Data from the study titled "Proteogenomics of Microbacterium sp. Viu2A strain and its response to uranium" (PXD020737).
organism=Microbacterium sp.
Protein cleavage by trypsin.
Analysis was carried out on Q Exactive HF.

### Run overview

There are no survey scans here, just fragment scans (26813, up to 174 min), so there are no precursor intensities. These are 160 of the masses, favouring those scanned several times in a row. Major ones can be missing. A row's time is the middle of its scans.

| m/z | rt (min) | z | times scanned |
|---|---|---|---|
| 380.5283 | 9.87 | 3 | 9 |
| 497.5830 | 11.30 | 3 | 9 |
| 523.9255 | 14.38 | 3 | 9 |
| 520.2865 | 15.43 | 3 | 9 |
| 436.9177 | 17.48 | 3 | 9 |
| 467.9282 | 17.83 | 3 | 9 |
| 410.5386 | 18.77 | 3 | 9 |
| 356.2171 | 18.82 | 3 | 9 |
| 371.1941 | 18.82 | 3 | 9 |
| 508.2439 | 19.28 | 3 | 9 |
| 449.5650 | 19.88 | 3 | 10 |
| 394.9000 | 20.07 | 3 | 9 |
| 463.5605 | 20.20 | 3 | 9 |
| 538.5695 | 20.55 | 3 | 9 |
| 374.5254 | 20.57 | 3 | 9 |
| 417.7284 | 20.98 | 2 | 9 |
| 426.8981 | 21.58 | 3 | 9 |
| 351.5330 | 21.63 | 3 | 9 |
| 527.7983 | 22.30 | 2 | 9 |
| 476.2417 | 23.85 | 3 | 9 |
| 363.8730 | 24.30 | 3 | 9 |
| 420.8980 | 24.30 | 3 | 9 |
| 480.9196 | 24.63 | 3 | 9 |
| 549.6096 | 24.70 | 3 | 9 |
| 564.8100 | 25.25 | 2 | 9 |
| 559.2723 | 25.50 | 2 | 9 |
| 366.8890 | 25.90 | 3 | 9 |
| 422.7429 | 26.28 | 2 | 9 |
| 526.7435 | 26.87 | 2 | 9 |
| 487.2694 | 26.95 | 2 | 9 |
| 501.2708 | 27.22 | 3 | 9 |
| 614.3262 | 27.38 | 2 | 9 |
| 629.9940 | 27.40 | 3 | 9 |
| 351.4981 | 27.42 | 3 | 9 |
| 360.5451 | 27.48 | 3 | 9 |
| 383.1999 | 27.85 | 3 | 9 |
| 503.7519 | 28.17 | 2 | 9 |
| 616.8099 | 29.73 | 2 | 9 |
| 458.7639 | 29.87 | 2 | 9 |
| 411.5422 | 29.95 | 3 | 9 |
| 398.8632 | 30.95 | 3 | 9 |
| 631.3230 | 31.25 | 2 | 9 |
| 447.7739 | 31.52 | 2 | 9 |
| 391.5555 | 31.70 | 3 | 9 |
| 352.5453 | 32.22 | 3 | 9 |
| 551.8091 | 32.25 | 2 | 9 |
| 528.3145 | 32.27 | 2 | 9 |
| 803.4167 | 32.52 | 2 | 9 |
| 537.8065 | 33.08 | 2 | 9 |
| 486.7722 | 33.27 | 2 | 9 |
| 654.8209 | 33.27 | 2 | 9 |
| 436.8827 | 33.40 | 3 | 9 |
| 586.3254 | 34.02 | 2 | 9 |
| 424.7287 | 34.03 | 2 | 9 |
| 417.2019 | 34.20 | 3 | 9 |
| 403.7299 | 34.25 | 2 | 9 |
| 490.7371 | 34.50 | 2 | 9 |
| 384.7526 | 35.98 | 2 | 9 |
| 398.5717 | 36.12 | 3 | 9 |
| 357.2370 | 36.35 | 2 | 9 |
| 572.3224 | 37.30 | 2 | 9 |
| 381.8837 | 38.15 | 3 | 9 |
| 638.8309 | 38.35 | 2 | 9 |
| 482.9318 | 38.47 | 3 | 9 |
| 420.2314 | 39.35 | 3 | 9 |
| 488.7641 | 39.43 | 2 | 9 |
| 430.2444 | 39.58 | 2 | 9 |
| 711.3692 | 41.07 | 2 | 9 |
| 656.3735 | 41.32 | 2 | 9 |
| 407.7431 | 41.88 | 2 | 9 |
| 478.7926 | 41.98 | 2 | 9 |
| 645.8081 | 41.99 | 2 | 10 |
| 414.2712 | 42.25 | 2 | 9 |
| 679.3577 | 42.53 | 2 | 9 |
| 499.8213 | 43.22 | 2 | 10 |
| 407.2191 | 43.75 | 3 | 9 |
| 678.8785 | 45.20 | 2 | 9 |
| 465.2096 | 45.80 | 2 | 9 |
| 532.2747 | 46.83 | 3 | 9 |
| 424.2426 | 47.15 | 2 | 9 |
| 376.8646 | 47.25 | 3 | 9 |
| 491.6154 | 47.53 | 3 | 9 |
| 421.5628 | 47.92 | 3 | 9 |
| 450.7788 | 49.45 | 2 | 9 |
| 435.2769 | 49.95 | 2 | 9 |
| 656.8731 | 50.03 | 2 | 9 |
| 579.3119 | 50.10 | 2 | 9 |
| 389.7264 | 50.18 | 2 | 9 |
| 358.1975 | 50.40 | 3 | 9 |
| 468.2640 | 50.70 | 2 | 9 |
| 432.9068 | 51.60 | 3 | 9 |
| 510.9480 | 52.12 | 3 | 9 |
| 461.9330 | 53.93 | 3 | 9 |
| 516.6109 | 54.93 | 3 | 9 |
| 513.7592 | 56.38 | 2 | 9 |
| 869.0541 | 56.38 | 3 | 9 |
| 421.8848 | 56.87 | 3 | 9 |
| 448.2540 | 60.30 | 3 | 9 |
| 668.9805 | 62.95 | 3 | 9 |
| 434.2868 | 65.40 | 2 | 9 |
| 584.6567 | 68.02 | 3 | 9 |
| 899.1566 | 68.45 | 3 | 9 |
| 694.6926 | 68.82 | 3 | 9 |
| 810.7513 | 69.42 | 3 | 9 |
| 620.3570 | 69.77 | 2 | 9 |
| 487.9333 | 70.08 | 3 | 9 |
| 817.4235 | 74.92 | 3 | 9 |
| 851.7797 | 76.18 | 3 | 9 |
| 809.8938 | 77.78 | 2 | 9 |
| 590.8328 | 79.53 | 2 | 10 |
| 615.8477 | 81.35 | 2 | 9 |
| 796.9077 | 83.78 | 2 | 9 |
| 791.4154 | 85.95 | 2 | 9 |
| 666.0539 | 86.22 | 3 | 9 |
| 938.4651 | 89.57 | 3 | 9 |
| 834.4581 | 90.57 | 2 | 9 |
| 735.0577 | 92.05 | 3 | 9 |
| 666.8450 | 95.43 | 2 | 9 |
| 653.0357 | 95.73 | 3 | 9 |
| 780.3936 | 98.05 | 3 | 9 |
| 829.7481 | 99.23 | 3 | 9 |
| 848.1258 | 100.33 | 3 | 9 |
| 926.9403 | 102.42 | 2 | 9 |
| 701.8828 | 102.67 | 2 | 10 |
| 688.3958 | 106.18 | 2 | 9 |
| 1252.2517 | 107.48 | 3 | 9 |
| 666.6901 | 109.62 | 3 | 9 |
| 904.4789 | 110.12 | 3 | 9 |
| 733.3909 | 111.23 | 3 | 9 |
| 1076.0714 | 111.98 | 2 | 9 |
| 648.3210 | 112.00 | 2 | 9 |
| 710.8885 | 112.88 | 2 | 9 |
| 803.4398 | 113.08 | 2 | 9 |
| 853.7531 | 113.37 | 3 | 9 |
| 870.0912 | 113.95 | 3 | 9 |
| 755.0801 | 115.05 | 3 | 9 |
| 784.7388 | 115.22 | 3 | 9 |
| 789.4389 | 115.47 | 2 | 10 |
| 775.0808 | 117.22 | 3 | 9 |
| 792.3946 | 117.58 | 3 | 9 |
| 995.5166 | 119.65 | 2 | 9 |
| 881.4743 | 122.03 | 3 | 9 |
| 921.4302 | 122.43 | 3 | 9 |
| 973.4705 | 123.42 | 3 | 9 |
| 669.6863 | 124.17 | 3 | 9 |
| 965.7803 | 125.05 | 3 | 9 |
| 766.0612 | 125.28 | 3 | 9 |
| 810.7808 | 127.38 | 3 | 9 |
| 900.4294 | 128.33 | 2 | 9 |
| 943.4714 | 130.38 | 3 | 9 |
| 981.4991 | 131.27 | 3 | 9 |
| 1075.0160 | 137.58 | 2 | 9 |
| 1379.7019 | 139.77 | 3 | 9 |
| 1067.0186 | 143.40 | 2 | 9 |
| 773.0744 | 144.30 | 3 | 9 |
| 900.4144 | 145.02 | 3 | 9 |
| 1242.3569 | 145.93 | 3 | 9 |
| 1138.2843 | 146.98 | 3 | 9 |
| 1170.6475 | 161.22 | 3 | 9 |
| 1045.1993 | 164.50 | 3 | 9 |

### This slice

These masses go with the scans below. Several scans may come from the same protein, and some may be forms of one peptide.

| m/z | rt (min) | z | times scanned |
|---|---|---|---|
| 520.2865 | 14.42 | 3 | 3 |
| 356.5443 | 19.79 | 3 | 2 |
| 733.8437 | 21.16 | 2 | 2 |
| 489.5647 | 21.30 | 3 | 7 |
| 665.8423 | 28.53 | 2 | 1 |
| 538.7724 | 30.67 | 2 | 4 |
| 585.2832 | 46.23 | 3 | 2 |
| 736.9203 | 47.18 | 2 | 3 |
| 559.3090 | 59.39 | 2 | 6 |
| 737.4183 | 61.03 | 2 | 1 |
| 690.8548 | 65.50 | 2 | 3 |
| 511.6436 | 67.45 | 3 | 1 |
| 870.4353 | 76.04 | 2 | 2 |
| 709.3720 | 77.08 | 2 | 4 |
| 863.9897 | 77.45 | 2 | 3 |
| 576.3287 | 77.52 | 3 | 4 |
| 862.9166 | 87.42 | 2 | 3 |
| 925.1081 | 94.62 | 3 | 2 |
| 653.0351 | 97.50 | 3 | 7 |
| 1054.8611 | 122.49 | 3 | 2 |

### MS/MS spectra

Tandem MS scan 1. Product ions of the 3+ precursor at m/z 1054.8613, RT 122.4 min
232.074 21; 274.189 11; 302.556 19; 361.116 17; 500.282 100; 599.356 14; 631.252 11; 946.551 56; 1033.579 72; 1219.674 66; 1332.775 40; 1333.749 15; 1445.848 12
Assignments: 274.19 y2 | 500.28 y4 | 599.36 y5 | 946.55 y8 | 1033.58 y9 | 1219.67 y11 | 1332.78 y12 | 1445.85 y13 | 232.07 b2 | 361.12 b3
Best candidate: AC[+57.0215]EEQGIGLEDASDELLLSVSPHLVPEVR
Probability: 90%
Lower-ranked matches: none
Source protein: Argininosuccinate lyase (argH, A0A4Y4B697, Microbacterium maritypicum)

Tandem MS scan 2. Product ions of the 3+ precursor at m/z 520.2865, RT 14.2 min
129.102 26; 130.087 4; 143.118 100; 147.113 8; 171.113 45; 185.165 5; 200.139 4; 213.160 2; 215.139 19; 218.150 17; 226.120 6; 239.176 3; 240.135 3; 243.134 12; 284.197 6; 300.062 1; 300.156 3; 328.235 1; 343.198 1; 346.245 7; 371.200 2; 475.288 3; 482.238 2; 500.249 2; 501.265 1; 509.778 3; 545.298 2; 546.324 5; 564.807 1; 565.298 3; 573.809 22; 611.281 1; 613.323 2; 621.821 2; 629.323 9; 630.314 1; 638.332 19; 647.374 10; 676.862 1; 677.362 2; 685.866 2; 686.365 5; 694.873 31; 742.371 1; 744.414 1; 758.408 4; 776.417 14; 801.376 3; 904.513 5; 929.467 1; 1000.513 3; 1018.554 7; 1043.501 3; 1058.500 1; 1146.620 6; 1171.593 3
Assignments: 147.11 y1 | 218.15 y2 | 346.25 y3 | 475.29 y4 | 546.32 y5 | 647.37 y6 | 776.42 y7 | 904.51 y8 | 1018.55 y9 | 509.78 y9 2+ | 545.30 y10 2+ | 1146.62 y11 | 573.81 y11 2+ | 638.33 y12 2+ | 694.87 y13 2+ | 744.41 y14 2+ | 171.11 b2 | 284.20 b3 | 129.10 y1-H2O | 130.09 y1-NH3 | 200.14 y2-H2O | 328.24 y3-H2O | 758.41 y7-H2O | 501.27 y9-NH3 2+ | 564.81 y11-H2O 2+ | 565.30 y11-NH3 2+ | 629.32 y12-H2O 2+ | 685.87 y13-H2O 2+ | 686.37 y13-NH3 2+ | 143.12 a2 | 185.17 internal-VL-CO | 213.16 internal-VL | 215.14 internal-LE-CO | 243.13 internal-LE | 300.16 internal-LEG
Best candidate: AVLEGANKETAEKAK
Probability: 99%
Lower-ranked matches: none
Source protein: 50S ribosomal protein L7/L12 (rplL, A0ACD4B4M9, Microbacterium maritypicum)

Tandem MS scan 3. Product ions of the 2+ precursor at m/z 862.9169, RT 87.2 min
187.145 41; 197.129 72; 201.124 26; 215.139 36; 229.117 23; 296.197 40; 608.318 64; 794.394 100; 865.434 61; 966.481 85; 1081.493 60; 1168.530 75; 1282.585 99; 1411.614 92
Assignments: 608.32 y5 | 794.39 y6 | 865.43 y7 | 966.48 y8 | 1081.49 y9 | 1168.53 y10 | 1282.59 y11 | 1411.61 y12 | 215.14 b2 | 197.13 b2-H2O | 296.20 b3-H2O | 187.15 a2 | 201.12 internal-TV | 229.12 internal-VE
Best candidate: LTVENSDTAWTNAFR
Probability: 99%
Lower-ranked matches: none
Source protein: Phosphoribosylformylglycinamidine synthase subunit PurQ (purQ, A0A4Y4B8N4, Microbacterium maritypicum)

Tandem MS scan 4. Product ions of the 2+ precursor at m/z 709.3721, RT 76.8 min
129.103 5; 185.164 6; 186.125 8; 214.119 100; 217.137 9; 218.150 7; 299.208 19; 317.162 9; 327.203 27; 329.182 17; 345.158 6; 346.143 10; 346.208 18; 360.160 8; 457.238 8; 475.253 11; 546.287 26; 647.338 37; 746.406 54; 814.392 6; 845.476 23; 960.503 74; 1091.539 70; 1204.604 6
Assignments: 218.15 y2 | 346.21 y3 | 475.25 y4 | 546.29 y5 | 647.34 y6 | 746.41 y7 | 845.48 y8 | 960.50 y9 | 1091.54 y10 | 214.12 b3 | 327.20 b4 | 129.10 y1-H2O | 329.18 y3-NH3 | 457.24 y4-H2O | 186.13 a3 | 299.21 a4 | 346.14 internal-MDV | 360.16 internal-IMD
Best candidate: GGVIMDVVTAEQAK
Probability: 99%
Lower-ranked matches: none
Source protein: Pyridoxal 5'-phosphate synthase subunit PdxS (pdxS, A0AAD3X558, Microbacterium maritypicum)

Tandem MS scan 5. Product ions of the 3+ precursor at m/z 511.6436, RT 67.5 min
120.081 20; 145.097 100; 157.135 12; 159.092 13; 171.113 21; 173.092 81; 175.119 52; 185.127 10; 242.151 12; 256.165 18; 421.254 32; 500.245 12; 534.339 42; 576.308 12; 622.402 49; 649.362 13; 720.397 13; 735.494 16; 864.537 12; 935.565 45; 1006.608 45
Assignments: 622.40 y5 | 735.49 y6 | 864.54 y7 | 935.57 y8 | 1006.61 y9 | 173.09 b2 | 145.10 a2 | 157.14 internal-AL-CO | 171.11 internal-AV | 185.13 internal-AL | 242.15 internal-AVA | 256.17 internal-AAL
Best candidate: TAVAALAAELPLHKK
Probability: 90%
Lower-ranked matches: none
Source protein: Phosphoenolpyruvate-protein phosphotransferase (MLI01_12050, A0A4Y4B7D5, Microbacterium maritypicum)

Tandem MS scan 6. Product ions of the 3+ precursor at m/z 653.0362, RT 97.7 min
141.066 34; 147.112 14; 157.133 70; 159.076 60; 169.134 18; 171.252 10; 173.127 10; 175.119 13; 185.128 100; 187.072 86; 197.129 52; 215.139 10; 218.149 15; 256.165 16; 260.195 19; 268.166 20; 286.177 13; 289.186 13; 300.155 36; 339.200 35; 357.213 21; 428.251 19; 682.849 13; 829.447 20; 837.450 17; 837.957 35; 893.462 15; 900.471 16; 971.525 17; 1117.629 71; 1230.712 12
Assignments: 147.11 y1 | 218.15 y2 | 289.19 y3 | 268.17 y5 2+ | 1117.63 y10 | 1230.71 y11 | 187.07 b2 | 300.16 b3 | 159.08 a2 | 256.17 internal-IAA | 286.18 internal-ALT | 357.21 internal-AALT
Best candidate: GEIAALTALPKDELFVAAK
Probability: 90%
Lower-ranked matches: none
Source protein: Pyridoxal 5'-phosphate synthase subunit PdxS (pdxS, A0AAD3X558, Microbacterium maritypicum)

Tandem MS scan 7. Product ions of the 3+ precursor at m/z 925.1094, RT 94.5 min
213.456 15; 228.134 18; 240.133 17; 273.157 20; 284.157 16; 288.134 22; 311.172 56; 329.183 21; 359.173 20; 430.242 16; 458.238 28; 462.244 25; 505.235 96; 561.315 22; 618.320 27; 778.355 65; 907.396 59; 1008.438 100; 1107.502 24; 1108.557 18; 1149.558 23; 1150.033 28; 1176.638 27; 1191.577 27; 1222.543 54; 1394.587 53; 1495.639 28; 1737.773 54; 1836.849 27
Assignments: 505.24 y5 | 618.32 y6 | 778.36 y7 | 907.40 y8 | 1008.44 y9 | 1107.50 y10 | 1222.54 y11 | 1394.59 y13 | 1495.64 y14 | 1737.77 y16 | 1836.85 y17 | 1149.56 y22 2+ | 228.13 b3 | 329.18 b4 | 311.17 b4-H2O | 458.24 b5-H2O | 359.17 internal-FPGG | 561.32 internal-PGGIHV
Best candidate: AVGTFPGGIHVELTGDDVTEC[+57.0215]LGGSER
Probability: 99%
Lower-ranked matches: none
Source protein: Phospho-2-dehydro-3-deoxyheptonate aldolase (F6W70_10415, A0A4Y4B7J5, Microbacterium maritypicum)

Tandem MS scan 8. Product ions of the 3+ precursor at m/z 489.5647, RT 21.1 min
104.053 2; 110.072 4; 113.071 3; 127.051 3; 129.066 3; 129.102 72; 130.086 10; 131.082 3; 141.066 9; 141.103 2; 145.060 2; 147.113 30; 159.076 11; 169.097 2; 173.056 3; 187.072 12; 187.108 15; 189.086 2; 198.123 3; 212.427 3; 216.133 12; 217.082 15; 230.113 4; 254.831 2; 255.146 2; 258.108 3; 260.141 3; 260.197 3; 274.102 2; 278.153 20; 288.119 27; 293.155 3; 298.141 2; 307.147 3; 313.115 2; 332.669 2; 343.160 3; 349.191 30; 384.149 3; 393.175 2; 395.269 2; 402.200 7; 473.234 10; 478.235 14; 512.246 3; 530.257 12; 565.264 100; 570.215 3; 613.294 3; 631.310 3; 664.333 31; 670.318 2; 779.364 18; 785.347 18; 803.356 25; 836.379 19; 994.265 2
Assignments: 147.11 y1 | 278.15 y2 | 349.19 y3 | 478.24 y4 | 565.26 y5 | 664.33 y6 | 332.67 y6 2+ | 779.36 y7 | 836.38 y8 | 216.13 b2 | 402.20 b4 | 473.23 b5 | 530.26 b6 | 631.31 b7 | 803.36 b9 | 129.10 y1-H2O | 130.09 y1-NH3 | 260.14 y2-H2O | 198.12 b2-H2O | 255.15 b3-H2O | 512.25 b6-H2O | 613.29 b7-H2O | 307.15 b7-H2O 2+ | 670.32 b8-H2O | 785.35 b9-H2O | 393.18 b9-H2O 2+ | 129.07 internal-AG | 131.08 internal-GT-CO | 141.07 internal-GT-H2O | 145.06 internal-GD-CO | 159.08 internal-GT | 169.10 internal-VS-H2O | 173.06 internal-GD | 187.07 internal-GE | 187.11 internal-VS | 189.09 internal-SE-CO | 217.08 internal-SE | 230.11 internal-AGT | 258.11 internal-GEA | 274.10 internal-TGD | 288.12 internal-SEA | 104.05 imm M
Best candidate: SKGEAGTGDVSEAMK
Probability: 99%
Lower-ranked matches: none
Source protein: Pyridoxal 5'-phosphate synthase subunit PdxS (pdxS, A0AAD3X558, Microbacterium maritypicum)

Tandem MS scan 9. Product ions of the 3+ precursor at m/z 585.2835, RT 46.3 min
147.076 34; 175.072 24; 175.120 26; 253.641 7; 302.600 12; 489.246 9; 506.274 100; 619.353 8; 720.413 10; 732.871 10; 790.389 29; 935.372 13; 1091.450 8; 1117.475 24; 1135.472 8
Assignments: 175.12 y1 | 506.27 y4 | 253.64 y4 2+ | 619.35 y5 | 720.41 y6 | 732.87 y13 2+ | 790.39 y14 2+ | 175.07 b2 | 935.37 b9 | 489.25 y4-NH3 | 1117.48 b11-H2O | 147.08 a2
Best candidate: SSDSETRGDVTLPAYR
Probability: 90%
Lower-ranked matches: none
Source protein: Phospho-2-dehydro-3-deoxyheptonate aldolase (F6W70_10415, A0A4Y4B7J5, Microbacterium maritypicum)

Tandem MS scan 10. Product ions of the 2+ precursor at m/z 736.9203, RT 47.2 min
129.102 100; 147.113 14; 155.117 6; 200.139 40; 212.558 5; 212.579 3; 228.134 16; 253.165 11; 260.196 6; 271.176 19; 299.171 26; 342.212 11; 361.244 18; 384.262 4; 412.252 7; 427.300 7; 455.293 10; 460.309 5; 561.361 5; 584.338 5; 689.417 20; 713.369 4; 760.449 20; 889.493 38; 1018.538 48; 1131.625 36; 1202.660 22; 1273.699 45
Assignments: 147.11 y1 | 260.20 y2 | 361.24 y3 | 460.31 y4 | 561.36 y5 | 689.42 y7 | 760.45 y8 | 889.49 y9 | 1018.54 y10 | 1131.63 y11 | 1202.66 y12 | 1273.70 y13 | 200.14 b2 | 271.18 b3 | 342.21 b4 | 455.29 b5 | 584.34 b6 | 713.37 b7 | 129.10 y1-H2O | 253.17 b3-H2O | 427.30 a5 | 384.26 internal-KAAL
Best candidate: AKAALEEAGATVTLK
Probability: 99%
Lower-ranked matches: none
Source protein: 50S ribosomal protein L7/L12 (rplL, A0ACD4B4M9, Microbacterium maritypicum)

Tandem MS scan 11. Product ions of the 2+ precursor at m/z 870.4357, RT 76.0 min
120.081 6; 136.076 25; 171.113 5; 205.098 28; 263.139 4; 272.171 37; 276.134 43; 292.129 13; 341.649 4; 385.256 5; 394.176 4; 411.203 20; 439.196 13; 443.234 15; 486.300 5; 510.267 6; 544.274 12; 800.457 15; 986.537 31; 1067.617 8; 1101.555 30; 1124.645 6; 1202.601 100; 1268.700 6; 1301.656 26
Assignments: 272.17 y2 | 385.26 y3 | 486.30 y4 | 800.46 y7 | 986.54 y9 | 1101.56 y10 | 1202.60 y11 | 1301.66 y12 | 205.10 b2 | 276.13 b3 | 439.20 b4 | 411.20 a4 | 263.14 internal-YV | 292.13 internal-GAY | 120.08 imm F | 136.08 imm Y
Best candidate: FGAYVTDGETNVTIPR
Probability: 99%
Lower-ranked matches: none
Source protein: DNA topoisomerase 1 (topA_1, A0A4Y4B4J7, Microbacterium maritypicum)

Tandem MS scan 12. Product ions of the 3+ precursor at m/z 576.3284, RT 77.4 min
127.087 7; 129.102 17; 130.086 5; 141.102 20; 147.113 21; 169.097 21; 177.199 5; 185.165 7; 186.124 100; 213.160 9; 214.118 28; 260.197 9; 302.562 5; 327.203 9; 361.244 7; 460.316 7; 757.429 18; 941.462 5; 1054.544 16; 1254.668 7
Assignments: 147.11 y1 | 260.20 y2 | 361.24 y3 | 460.32 y4 | 757.43 y13 2+ | 214.12 b2 | 327.20 b3 | 129.10 y1-H2O | 130.09 y1-NH3 | 186.12 a2 | 185.17 internal-VL-CO | 213.16 internal-VL
Best candidate: NVLVVIERNDDVTLK
Probability: 90%
Lower-ranked matches: none
Source protein: Large ribosomal subunit protein uL4 (rplD, A0A4Y4B138, Microbacterium maritypicum)

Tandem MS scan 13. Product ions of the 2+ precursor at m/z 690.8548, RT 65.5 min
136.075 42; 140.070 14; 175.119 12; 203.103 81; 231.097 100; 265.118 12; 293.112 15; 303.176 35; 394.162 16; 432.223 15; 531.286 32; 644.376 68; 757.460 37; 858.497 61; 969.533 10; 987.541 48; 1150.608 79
Assignments: 175.12 y1 | 303.18 y2 | 432.22 y3 | 531.29 y4 | 644.38 y5 | 757.46 y6 | 858.50 y7 | 987.54 y8 | 1150.61 y9 | 231.10 b2 | 394.16 b3 | 969.53 y8-H2O | 203.10 a2 | 265.12 internal-EY-CO | 293.11 internal-EY | 136.08 imm Y
Best candidate: TEYETILVEQR
Probability: 99%
Lower-ranked matches: none
Source protein: Probable enoyl-CoA hydratase echA8 (MLI01_22990, A0A4Y4BAR3, Microbacterium maritypicum)

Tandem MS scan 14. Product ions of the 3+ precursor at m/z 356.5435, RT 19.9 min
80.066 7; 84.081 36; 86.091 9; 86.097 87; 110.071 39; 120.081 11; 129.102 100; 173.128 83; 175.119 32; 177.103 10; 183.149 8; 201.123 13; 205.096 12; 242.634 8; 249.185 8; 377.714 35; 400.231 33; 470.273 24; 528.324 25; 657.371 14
Assignments: 175.12 y1 | 400.23 y3 | 528.32 y4 | 657.37 y5 | 377.71 y6 2+ | 201.12 b2 | 173.13 a2 | 84.08 imm K-NH3 | 86.10 imm L/I
Best candidate: TVIPEKPQR
Probability: 90%
Lower-ranked matches: none
Source protein: Iron-siderophore ABC transporter substrate-binding protein (F6W70_02750, A0AAD3X337, Microbacterium maritypicum)

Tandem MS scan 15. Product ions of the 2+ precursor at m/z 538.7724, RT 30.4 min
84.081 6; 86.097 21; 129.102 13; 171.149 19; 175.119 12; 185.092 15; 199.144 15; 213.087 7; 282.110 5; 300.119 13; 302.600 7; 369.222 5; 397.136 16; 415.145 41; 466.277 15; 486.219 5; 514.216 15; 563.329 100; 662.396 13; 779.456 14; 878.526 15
Assignments: 175.12 y1 | 369.22 y3 | 466.28 y4 | 563.33 y5 | 662.40 y6 | 213.09 b2 | 300.12 b3 | 415.15 b4 | 514.22 b5 | 282.11 b3-H2O | 397.14 b4-H2O | 185.09 a2 | 486.22 a5
Best candidate: DPSDVPPPPR
Probability: 99%
Lower-ranked matches: none
Source protein: ABC transporter permease (PWF71_05520, A0AAJ5VD76, Microbacterium maritypicum)

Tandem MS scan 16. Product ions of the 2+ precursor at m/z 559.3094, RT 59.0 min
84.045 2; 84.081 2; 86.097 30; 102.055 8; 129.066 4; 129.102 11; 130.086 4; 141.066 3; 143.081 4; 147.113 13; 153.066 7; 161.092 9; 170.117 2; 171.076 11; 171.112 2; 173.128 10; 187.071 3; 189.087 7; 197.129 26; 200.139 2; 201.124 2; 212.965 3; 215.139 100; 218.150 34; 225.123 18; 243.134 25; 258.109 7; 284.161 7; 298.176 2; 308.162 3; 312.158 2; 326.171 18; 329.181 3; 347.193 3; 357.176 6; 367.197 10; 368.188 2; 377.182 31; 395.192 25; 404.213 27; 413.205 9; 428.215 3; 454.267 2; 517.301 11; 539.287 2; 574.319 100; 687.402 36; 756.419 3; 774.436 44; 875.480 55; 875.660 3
Assignments: 147.11 y1 | 218.15 y2 | 347.19 y3 | 404.21 y4 | 517.30 y5 | 574.32 y6 | 687.40 y7 | 774.44 y8 | 875.48 y9 | 243.13 b2 | 129.10 y1-H2O | 130.09 y1-NH3 | 200.14 y2-H2O | 201.12 y2-NH3 | 329.18 y3-H2O | 756.42 y8-H2O | 225.12 b2-H2O | 326.17 b3-H2O | 413.21 b4-H2O | 102.06 a1 | 215.14 a2 | 161.09 internal-TS-CO | 171.08 internal-TS-H2O | 171.11 internal-LG | 187.07 internal-GE | 189.09 internal-TS | 258.11 internal-GEA | 357.18 internal-GLGE | 84.05 imm E-H2O | 84.08 imm K-NH3 | 86.10 imm L/I
Best candidate: ELTSLGLGEAK
Probability: 99%
Lower-ranked matches: none
Source protein: 50S ribosomal protein L7/L12 (rplL, A0ACD4B4M9, Microbacterium maritypicum)

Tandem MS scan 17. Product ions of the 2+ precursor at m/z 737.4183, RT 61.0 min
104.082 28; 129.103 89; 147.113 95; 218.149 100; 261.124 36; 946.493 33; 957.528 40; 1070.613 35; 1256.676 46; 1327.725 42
Assignments: 147.11 y1 | 218.15 y2 | 957.53 b9 | 1070.61 b10 | 1256.68 b12 | 1327.73 b13 | 129.10 y1-H2O
Best candidate: TVRELTSLGLGEAK
Probability: 90%
Lower-ranked matches: none
Source protein: 50S ribosomal protein L7/L12 (rplL, A0ACD4B4M9, Microbacterium maritypicum)

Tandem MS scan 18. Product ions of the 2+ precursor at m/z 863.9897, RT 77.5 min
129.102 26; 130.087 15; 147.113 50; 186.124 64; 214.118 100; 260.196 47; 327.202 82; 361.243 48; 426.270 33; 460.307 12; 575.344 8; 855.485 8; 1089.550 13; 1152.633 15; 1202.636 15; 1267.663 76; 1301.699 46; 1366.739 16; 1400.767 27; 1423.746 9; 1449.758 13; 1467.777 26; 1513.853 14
The same neutral mass as scan 12, at another charge and at about the same time. The peaks in common include scan 12's b2, b3, y1, y2, y3 and y4.
Assignments: 147.11 y1 | 260.20 y2 | 361.24 y3 | 460.31 y4 | 575.34 y5 | 1089.55 y9 | 1202.64 y10 | 1301.70 y11 | 1400.77 y12 | 1513.85 y13 | 214.12 b2 | 327.20 b3 | 426.27 b4 | 1152.63 b10 | 1267.66 b11 | 1366.74 b12 | 1467.78 b13 | 129.10 y1-H2O | 130.09 y1-NH3 | 1449.76 b13-H2O | 186.12 a2
Best candidate: NVLVVIERNDDVTLK
Probability: 99%
Lower-ranked matches: none
Source protein: Large ribosomal subunit protein uL4 (rplD, A0A4Y4B138, Microbacterium maritypicum)

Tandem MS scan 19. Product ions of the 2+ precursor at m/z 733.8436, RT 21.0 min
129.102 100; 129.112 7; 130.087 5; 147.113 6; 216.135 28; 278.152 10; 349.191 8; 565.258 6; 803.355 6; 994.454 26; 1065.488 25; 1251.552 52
The same neutral mass as scan 8, at another charge and at about the same time. Shared peaks include that scan's b2, b9, y1, y2, y3 and y5.
Assignments: 147.11 y1 | 278.15 y2 | 349.19 y3 | 565.26 y5 | 994.45 y10 | 1065.49 y11 | 1251.55 y13 | 216.14 b2 | 803.36 b9 | 129.10 y1-H2O | 130.09 y1-NH3
Best candidate: SKGEAGTGDVSEAMK
Probability: 99%
Lower-ranked matches: none
Source protein: Pyridoxal 5'-phosphate synthase subunit PdxS (pdxS, A0AAD3X558, Microbacterium maritypicum)

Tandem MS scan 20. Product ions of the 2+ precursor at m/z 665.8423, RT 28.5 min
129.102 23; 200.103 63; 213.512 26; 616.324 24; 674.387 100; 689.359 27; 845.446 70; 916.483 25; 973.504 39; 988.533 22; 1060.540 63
Assignments: 689.36 y7 | 845.45 y9 | 916.48 y10 | 973.50 y11 | 1060.54 y12 | 200.10 b3
Best candidate: AGAASGAGVAEATAAR
Probability: 90%
Lower-ranked matches: none
Source protein: LacI family transcriptional regulator (F6W70_11900, A0AAD3X0Q8, Microbacterium maritypicum)

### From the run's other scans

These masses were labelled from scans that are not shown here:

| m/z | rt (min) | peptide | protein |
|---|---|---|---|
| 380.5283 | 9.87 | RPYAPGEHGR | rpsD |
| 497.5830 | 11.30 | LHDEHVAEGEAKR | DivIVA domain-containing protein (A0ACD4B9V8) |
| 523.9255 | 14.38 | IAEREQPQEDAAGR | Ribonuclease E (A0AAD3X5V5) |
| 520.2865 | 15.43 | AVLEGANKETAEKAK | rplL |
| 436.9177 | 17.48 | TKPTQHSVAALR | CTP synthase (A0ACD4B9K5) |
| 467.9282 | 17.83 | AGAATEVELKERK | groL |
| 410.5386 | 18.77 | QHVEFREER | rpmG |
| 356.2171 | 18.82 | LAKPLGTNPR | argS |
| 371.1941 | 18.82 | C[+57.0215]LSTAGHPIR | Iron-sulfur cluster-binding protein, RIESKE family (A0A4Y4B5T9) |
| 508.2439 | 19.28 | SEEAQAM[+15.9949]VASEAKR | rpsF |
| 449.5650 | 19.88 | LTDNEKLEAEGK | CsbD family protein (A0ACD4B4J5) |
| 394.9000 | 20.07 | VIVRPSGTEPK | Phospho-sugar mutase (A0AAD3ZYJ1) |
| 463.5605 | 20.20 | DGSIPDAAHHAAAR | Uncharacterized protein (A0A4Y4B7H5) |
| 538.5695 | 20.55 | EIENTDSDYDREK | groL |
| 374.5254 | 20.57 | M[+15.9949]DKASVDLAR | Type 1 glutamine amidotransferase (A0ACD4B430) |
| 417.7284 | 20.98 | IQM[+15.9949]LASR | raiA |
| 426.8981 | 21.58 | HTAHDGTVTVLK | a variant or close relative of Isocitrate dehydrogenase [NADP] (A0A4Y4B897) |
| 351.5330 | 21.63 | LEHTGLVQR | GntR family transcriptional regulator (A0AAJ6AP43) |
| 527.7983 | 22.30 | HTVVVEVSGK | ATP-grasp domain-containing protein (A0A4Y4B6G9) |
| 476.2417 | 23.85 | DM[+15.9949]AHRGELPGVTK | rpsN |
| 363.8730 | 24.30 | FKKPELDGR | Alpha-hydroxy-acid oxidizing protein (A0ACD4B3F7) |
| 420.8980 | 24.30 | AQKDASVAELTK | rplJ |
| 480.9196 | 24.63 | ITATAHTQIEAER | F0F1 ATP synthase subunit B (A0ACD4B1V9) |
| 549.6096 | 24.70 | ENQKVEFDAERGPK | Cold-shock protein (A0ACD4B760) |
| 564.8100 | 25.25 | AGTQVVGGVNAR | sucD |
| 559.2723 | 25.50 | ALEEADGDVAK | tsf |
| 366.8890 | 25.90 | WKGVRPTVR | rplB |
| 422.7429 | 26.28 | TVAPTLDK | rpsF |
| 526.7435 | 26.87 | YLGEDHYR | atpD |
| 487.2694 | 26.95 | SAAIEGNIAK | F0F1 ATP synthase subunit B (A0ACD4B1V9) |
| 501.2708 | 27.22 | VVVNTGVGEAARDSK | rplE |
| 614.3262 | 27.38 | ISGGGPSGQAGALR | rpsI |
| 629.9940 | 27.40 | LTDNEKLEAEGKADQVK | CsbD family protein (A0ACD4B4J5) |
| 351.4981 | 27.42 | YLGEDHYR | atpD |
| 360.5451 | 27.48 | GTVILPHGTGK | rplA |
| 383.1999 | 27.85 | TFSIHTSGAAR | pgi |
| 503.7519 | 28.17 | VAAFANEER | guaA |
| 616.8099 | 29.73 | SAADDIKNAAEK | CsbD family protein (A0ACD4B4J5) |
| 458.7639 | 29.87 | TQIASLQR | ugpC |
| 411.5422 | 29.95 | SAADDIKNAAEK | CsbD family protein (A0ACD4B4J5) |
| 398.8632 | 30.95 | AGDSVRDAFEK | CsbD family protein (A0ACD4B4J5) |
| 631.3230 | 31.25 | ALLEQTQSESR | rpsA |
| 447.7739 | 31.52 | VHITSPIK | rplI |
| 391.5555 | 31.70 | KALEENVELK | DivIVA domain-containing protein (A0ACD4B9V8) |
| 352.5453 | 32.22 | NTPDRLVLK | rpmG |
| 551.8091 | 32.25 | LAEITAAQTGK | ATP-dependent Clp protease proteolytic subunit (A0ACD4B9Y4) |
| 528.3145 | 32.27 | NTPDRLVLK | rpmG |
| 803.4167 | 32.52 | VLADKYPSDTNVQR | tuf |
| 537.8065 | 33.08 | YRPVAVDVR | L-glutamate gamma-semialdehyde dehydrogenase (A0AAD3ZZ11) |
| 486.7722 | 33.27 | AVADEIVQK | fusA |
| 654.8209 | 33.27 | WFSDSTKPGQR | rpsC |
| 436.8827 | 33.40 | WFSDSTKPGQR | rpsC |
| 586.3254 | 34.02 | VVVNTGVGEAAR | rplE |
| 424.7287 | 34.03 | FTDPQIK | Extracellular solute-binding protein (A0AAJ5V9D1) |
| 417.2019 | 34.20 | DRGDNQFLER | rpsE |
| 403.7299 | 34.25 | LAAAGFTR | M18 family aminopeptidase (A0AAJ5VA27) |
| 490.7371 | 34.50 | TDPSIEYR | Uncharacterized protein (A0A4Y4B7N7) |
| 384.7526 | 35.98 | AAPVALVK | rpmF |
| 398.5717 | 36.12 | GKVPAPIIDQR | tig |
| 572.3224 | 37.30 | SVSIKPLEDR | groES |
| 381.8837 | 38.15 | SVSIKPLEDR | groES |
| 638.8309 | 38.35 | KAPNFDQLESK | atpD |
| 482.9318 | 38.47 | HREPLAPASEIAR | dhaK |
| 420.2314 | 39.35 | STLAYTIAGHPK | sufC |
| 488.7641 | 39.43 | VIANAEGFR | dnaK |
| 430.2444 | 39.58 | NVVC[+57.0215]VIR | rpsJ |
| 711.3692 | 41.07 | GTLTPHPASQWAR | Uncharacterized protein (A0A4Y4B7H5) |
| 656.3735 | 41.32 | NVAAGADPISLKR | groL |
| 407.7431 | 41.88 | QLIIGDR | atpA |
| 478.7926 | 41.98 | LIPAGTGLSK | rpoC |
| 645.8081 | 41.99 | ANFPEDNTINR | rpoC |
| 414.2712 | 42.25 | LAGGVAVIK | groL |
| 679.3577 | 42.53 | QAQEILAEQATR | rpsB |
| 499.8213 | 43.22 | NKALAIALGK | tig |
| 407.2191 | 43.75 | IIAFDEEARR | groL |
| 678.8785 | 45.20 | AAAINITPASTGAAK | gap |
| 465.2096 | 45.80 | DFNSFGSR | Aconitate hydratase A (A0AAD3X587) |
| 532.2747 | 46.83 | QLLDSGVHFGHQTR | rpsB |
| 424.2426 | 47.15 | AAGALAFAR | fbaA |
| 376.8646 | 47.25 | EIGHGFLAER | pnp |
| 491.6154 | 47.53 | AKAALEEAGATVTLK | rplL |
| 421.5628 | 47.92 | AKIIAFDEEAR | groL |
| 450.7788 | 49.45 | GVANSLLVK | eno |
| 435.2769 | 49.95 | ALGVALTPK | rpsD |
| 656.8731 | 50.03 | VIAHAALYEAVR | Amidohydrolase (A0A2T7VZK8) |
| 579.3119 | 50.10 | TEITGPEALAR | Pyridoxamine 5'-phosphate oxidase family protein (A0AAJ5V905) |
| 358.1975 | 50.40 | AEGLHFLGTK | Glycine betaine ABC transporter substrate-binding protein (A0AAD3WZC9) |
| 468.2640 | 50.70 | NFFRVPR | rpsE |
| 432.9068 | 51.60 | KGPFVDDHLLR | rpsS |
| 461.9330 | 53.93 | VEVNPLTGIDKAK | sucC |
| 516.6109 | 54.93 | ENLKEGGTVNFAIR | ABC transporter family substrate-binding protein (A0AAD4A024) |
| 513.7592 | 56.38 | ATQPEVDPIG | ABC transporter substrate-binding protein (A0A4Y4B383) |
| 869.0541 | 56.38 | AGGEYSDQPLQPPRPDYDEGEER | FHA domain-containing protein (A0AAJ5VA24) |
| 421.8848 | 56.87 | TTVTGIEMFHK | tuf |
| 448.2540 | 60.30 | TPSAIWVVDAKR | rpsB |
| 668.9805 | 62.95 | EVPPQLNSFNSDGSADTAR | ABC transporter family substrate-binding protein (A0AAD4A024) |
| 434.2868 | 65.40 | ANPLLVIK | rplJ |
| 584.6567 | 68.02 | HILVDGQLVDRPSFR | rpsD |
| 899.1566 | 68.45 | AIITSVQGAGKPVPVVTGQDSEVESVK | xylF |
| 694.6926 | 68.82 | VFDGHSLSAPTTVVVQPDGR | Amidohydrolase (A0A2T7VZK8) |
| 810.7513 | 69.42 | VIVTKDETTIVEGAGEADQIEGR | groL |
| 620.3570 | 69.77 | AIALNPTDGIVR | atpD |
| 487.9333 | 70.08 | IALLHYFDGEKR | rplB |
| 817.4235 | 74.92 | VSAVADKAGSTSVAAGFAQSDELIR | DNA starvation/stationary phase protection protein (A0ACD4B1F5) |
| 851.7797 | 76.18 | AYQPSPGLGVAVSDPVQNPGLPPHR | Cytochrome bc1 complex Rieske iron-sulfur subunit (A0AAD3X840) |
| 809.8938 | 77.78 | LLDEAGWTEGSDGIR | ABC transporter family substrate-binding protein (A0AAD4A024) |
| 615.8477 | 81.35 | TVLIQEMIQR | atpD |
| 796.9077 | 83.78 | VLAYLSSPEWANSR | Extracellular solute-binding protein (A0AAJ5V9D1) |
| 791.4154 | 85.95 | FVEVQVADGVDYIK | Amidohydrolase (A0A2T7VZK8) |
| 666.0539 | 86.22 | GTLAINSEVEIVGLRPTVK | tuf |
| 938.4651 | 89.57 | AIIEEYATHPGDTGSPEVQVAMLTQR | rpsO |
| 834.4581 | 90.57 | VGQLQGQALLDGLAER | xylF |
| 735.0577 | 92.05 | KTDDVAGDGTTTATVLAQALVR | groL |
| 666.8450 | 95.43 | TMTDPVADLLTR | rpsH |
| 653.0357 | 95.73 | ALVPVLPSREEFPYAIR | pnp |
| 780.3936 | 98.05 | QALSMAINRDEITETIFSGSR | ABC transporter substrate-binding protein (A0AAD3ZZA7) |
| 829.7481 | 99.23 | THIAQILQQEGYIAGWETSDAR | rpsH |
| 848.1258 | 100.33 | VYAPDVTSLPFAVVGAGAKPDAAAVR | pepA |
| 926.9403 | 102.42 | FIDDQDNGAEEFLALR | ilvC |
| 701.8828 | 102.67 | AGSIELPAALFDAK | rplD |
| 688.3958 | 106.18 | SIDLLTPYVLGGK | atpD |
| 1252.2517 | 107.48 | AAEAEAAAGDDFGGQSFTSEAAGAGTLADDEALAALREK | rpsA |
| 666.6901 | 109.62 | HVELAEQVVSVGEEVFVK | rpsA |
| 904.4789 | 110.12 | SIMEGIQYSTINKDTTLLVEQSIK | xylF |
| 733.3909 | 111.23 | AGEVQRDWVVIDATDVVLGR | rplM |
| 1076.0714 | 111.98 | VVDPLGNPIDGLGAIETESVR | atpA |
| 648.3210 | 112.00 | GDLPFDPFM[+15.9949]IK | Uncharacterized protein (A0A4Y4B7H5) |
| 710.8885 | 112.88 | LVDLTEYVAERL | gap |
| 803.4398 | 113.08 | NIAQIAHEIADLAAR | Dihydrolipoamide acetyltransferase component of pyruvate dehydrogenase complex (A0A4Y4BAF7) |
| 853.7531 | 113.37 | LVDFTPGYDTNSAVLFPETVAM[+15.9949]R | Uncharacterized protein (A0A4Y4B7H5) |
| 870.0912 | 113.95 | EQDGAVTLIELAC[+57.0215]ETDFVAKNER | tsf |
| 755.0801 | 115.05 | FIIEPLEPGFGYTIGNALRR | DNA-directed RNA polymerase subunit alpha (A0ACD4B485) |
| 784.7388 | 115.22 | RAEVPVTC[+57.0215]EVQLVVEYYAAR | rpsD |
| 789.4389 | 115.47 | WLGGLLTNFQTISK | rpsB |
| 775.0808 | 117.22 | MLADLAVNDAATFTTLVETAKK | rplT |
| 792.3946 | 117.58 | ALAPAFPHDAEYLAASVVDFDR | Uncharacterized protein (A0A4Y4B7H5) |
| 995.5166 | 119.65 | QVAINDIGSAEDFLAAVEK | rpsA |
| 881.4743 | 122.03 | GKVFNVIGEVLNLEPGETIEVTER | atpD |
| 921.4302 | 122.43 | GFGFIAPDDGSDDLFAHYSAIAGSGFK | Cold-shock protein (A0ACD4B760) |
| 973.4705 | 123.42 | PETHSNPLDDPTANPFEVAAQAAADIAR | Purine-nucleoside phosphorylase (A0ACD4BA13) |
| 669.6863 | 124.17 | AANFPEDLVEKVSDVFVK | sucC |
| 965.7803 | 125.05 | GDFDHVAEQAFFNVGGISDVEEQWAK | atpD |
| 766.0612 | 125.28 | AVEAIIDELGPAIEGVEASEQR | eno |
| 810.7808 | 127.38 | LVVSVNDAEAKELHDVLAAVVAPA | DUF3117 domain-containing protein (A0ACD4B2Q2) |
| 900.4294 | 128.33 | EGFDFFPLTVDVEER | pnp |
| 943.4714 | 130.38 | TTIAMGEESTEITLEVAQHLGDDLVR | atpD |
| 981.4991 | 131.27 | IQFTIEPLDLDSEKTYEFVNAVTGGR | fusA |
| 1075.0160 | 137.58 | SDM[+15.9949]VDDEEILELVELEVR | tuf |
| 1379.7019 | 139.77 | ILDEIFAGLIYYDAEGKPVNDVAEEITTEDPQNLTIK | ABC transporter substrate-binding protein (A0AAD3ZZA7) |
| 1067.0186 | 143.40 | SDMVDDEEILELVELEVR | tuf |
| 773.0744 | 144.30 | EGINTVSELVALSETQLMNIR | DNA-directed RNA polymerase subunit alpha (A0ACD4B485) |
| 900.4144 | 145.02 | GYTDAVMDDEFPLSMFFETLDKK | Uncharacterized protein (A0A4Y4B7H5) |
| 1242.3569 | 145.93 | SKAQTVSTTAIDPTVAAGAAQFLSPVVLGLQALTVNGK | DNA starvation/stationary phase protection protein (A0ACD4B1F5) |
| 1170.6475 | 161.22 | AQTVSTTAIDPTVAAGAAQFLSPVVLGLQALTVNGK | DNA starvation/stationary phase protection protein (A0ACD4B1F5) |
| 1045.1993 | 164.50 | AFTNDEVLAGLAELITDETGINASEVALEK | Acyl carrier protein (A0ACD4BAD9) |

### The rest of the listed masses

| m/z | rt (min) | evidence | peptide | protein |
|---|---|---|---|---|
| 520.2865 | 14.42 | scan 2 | AVLEGANKETAEKAK | rplL |
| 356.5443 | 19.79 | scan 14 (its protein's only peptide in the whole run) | TVIPEKPQR | Iron-siderophore ABC transporter substrate-binding protein (A0AAD3X337) (rests on one peptide) |
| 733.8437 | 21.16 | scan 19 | SKGEAGTGDVSEAMK | pdxS |
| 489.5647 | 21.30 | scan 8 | SKGEAGTGDVSEAMK | pdxS |
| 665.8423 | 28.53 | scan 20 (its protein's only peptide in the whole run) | AGAASGAGVAEATAAR | LacI family transcriptional regulator (A0AAD3X0Q8) (rests on one peptide) |
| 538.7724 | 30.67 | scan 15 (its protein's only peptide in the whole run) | DPSDVPPPPR | ABC transporter permease (A0AAJ5VD76) (rests on one peptide) |
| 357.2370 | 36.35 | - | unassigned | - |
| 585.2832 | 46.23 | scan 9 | SSDSETRGDVTLPAYR | Phospho-2-dehydro-3-deoxyheptonate aldolase (A0A4Y4B7J5) |
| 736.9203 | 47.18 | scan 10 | AKAALEEAGATVTLK | rplL |
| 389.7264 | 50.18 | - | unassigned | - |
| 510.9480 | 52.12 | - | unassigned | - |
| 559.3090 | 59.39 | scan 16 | ELTSLGLGEAK | rplL |
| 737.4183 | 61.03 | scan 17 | TVRELTSLGLGEAK | rplL |
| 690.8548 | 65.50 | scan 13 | TEYETILVEQR | Probable enoyl-CoA hydratase echA8 (A0A4Y4BAR3) |
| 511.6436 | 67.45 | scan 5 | TAVAALAAELPLHKK | Phosphoenolpyruvate-protein phosphotransferase (A0A4Y4B7D5) |
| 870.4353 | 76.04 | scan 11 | FGAYVTDGETNVTIPR | DNA topoisomerase 1 (A0A4Y4B4J7) |
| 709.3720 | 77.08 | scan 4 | GGVIMDVVTAEQAK | pdxS |
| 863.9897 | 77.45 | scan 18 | NVLVVIERNDDVTLK | rplD |
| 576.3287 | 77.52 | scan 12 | NVLVVIERNDDVTLK | rplD |
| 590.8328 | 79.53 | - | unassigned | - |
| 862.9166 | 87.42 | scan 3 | LTVENSDTAWTNAFR | purQ |
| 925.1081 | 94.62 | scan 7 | AVGTFPGGIHVELTGDDVTEC[+57.0215]LGGSER | Phospho-2-dehydro-3-deoxyheptonate aldolase (A0A4Y4B7J5) |
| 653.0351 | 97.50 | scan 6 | GEIAALTALPKDELFVAAK | pdxS |
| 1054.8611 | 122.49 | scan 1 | AC[+57.0215]EEQGIGLEDASDELLLSVSPHLVPEVR | argH |
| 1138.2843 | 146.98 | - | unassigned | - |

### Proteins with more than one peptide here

- Scans 2, 10, 16 and 17: 4 peptides of 50S ribosomal protein L7/L12 (rplL, A0ACD4B4M9, Microbacterium maritypicum). These scans cover residues 78-91 and 100-127 of its 127 residues.
- Scans 4, 6, 8 and 19: 3 peptides of Pyridoxal 5'-phosphate synthase subunit PdxS (pdxS, A0AAD3X558, Microbacterium maritypicum). These scans cover residues 22-35, 151-165 and 172-190 of its 297 residues.
- Scans 7 and 9: 2 peptides of Phospho-2-dehydro-3-deoxyheptonate aldolase (F6W70_10415, A0A4Y4B7J5, Microbacterium maritypicum). These scans cover residues 120-135 and 383-409 of its 446 residues.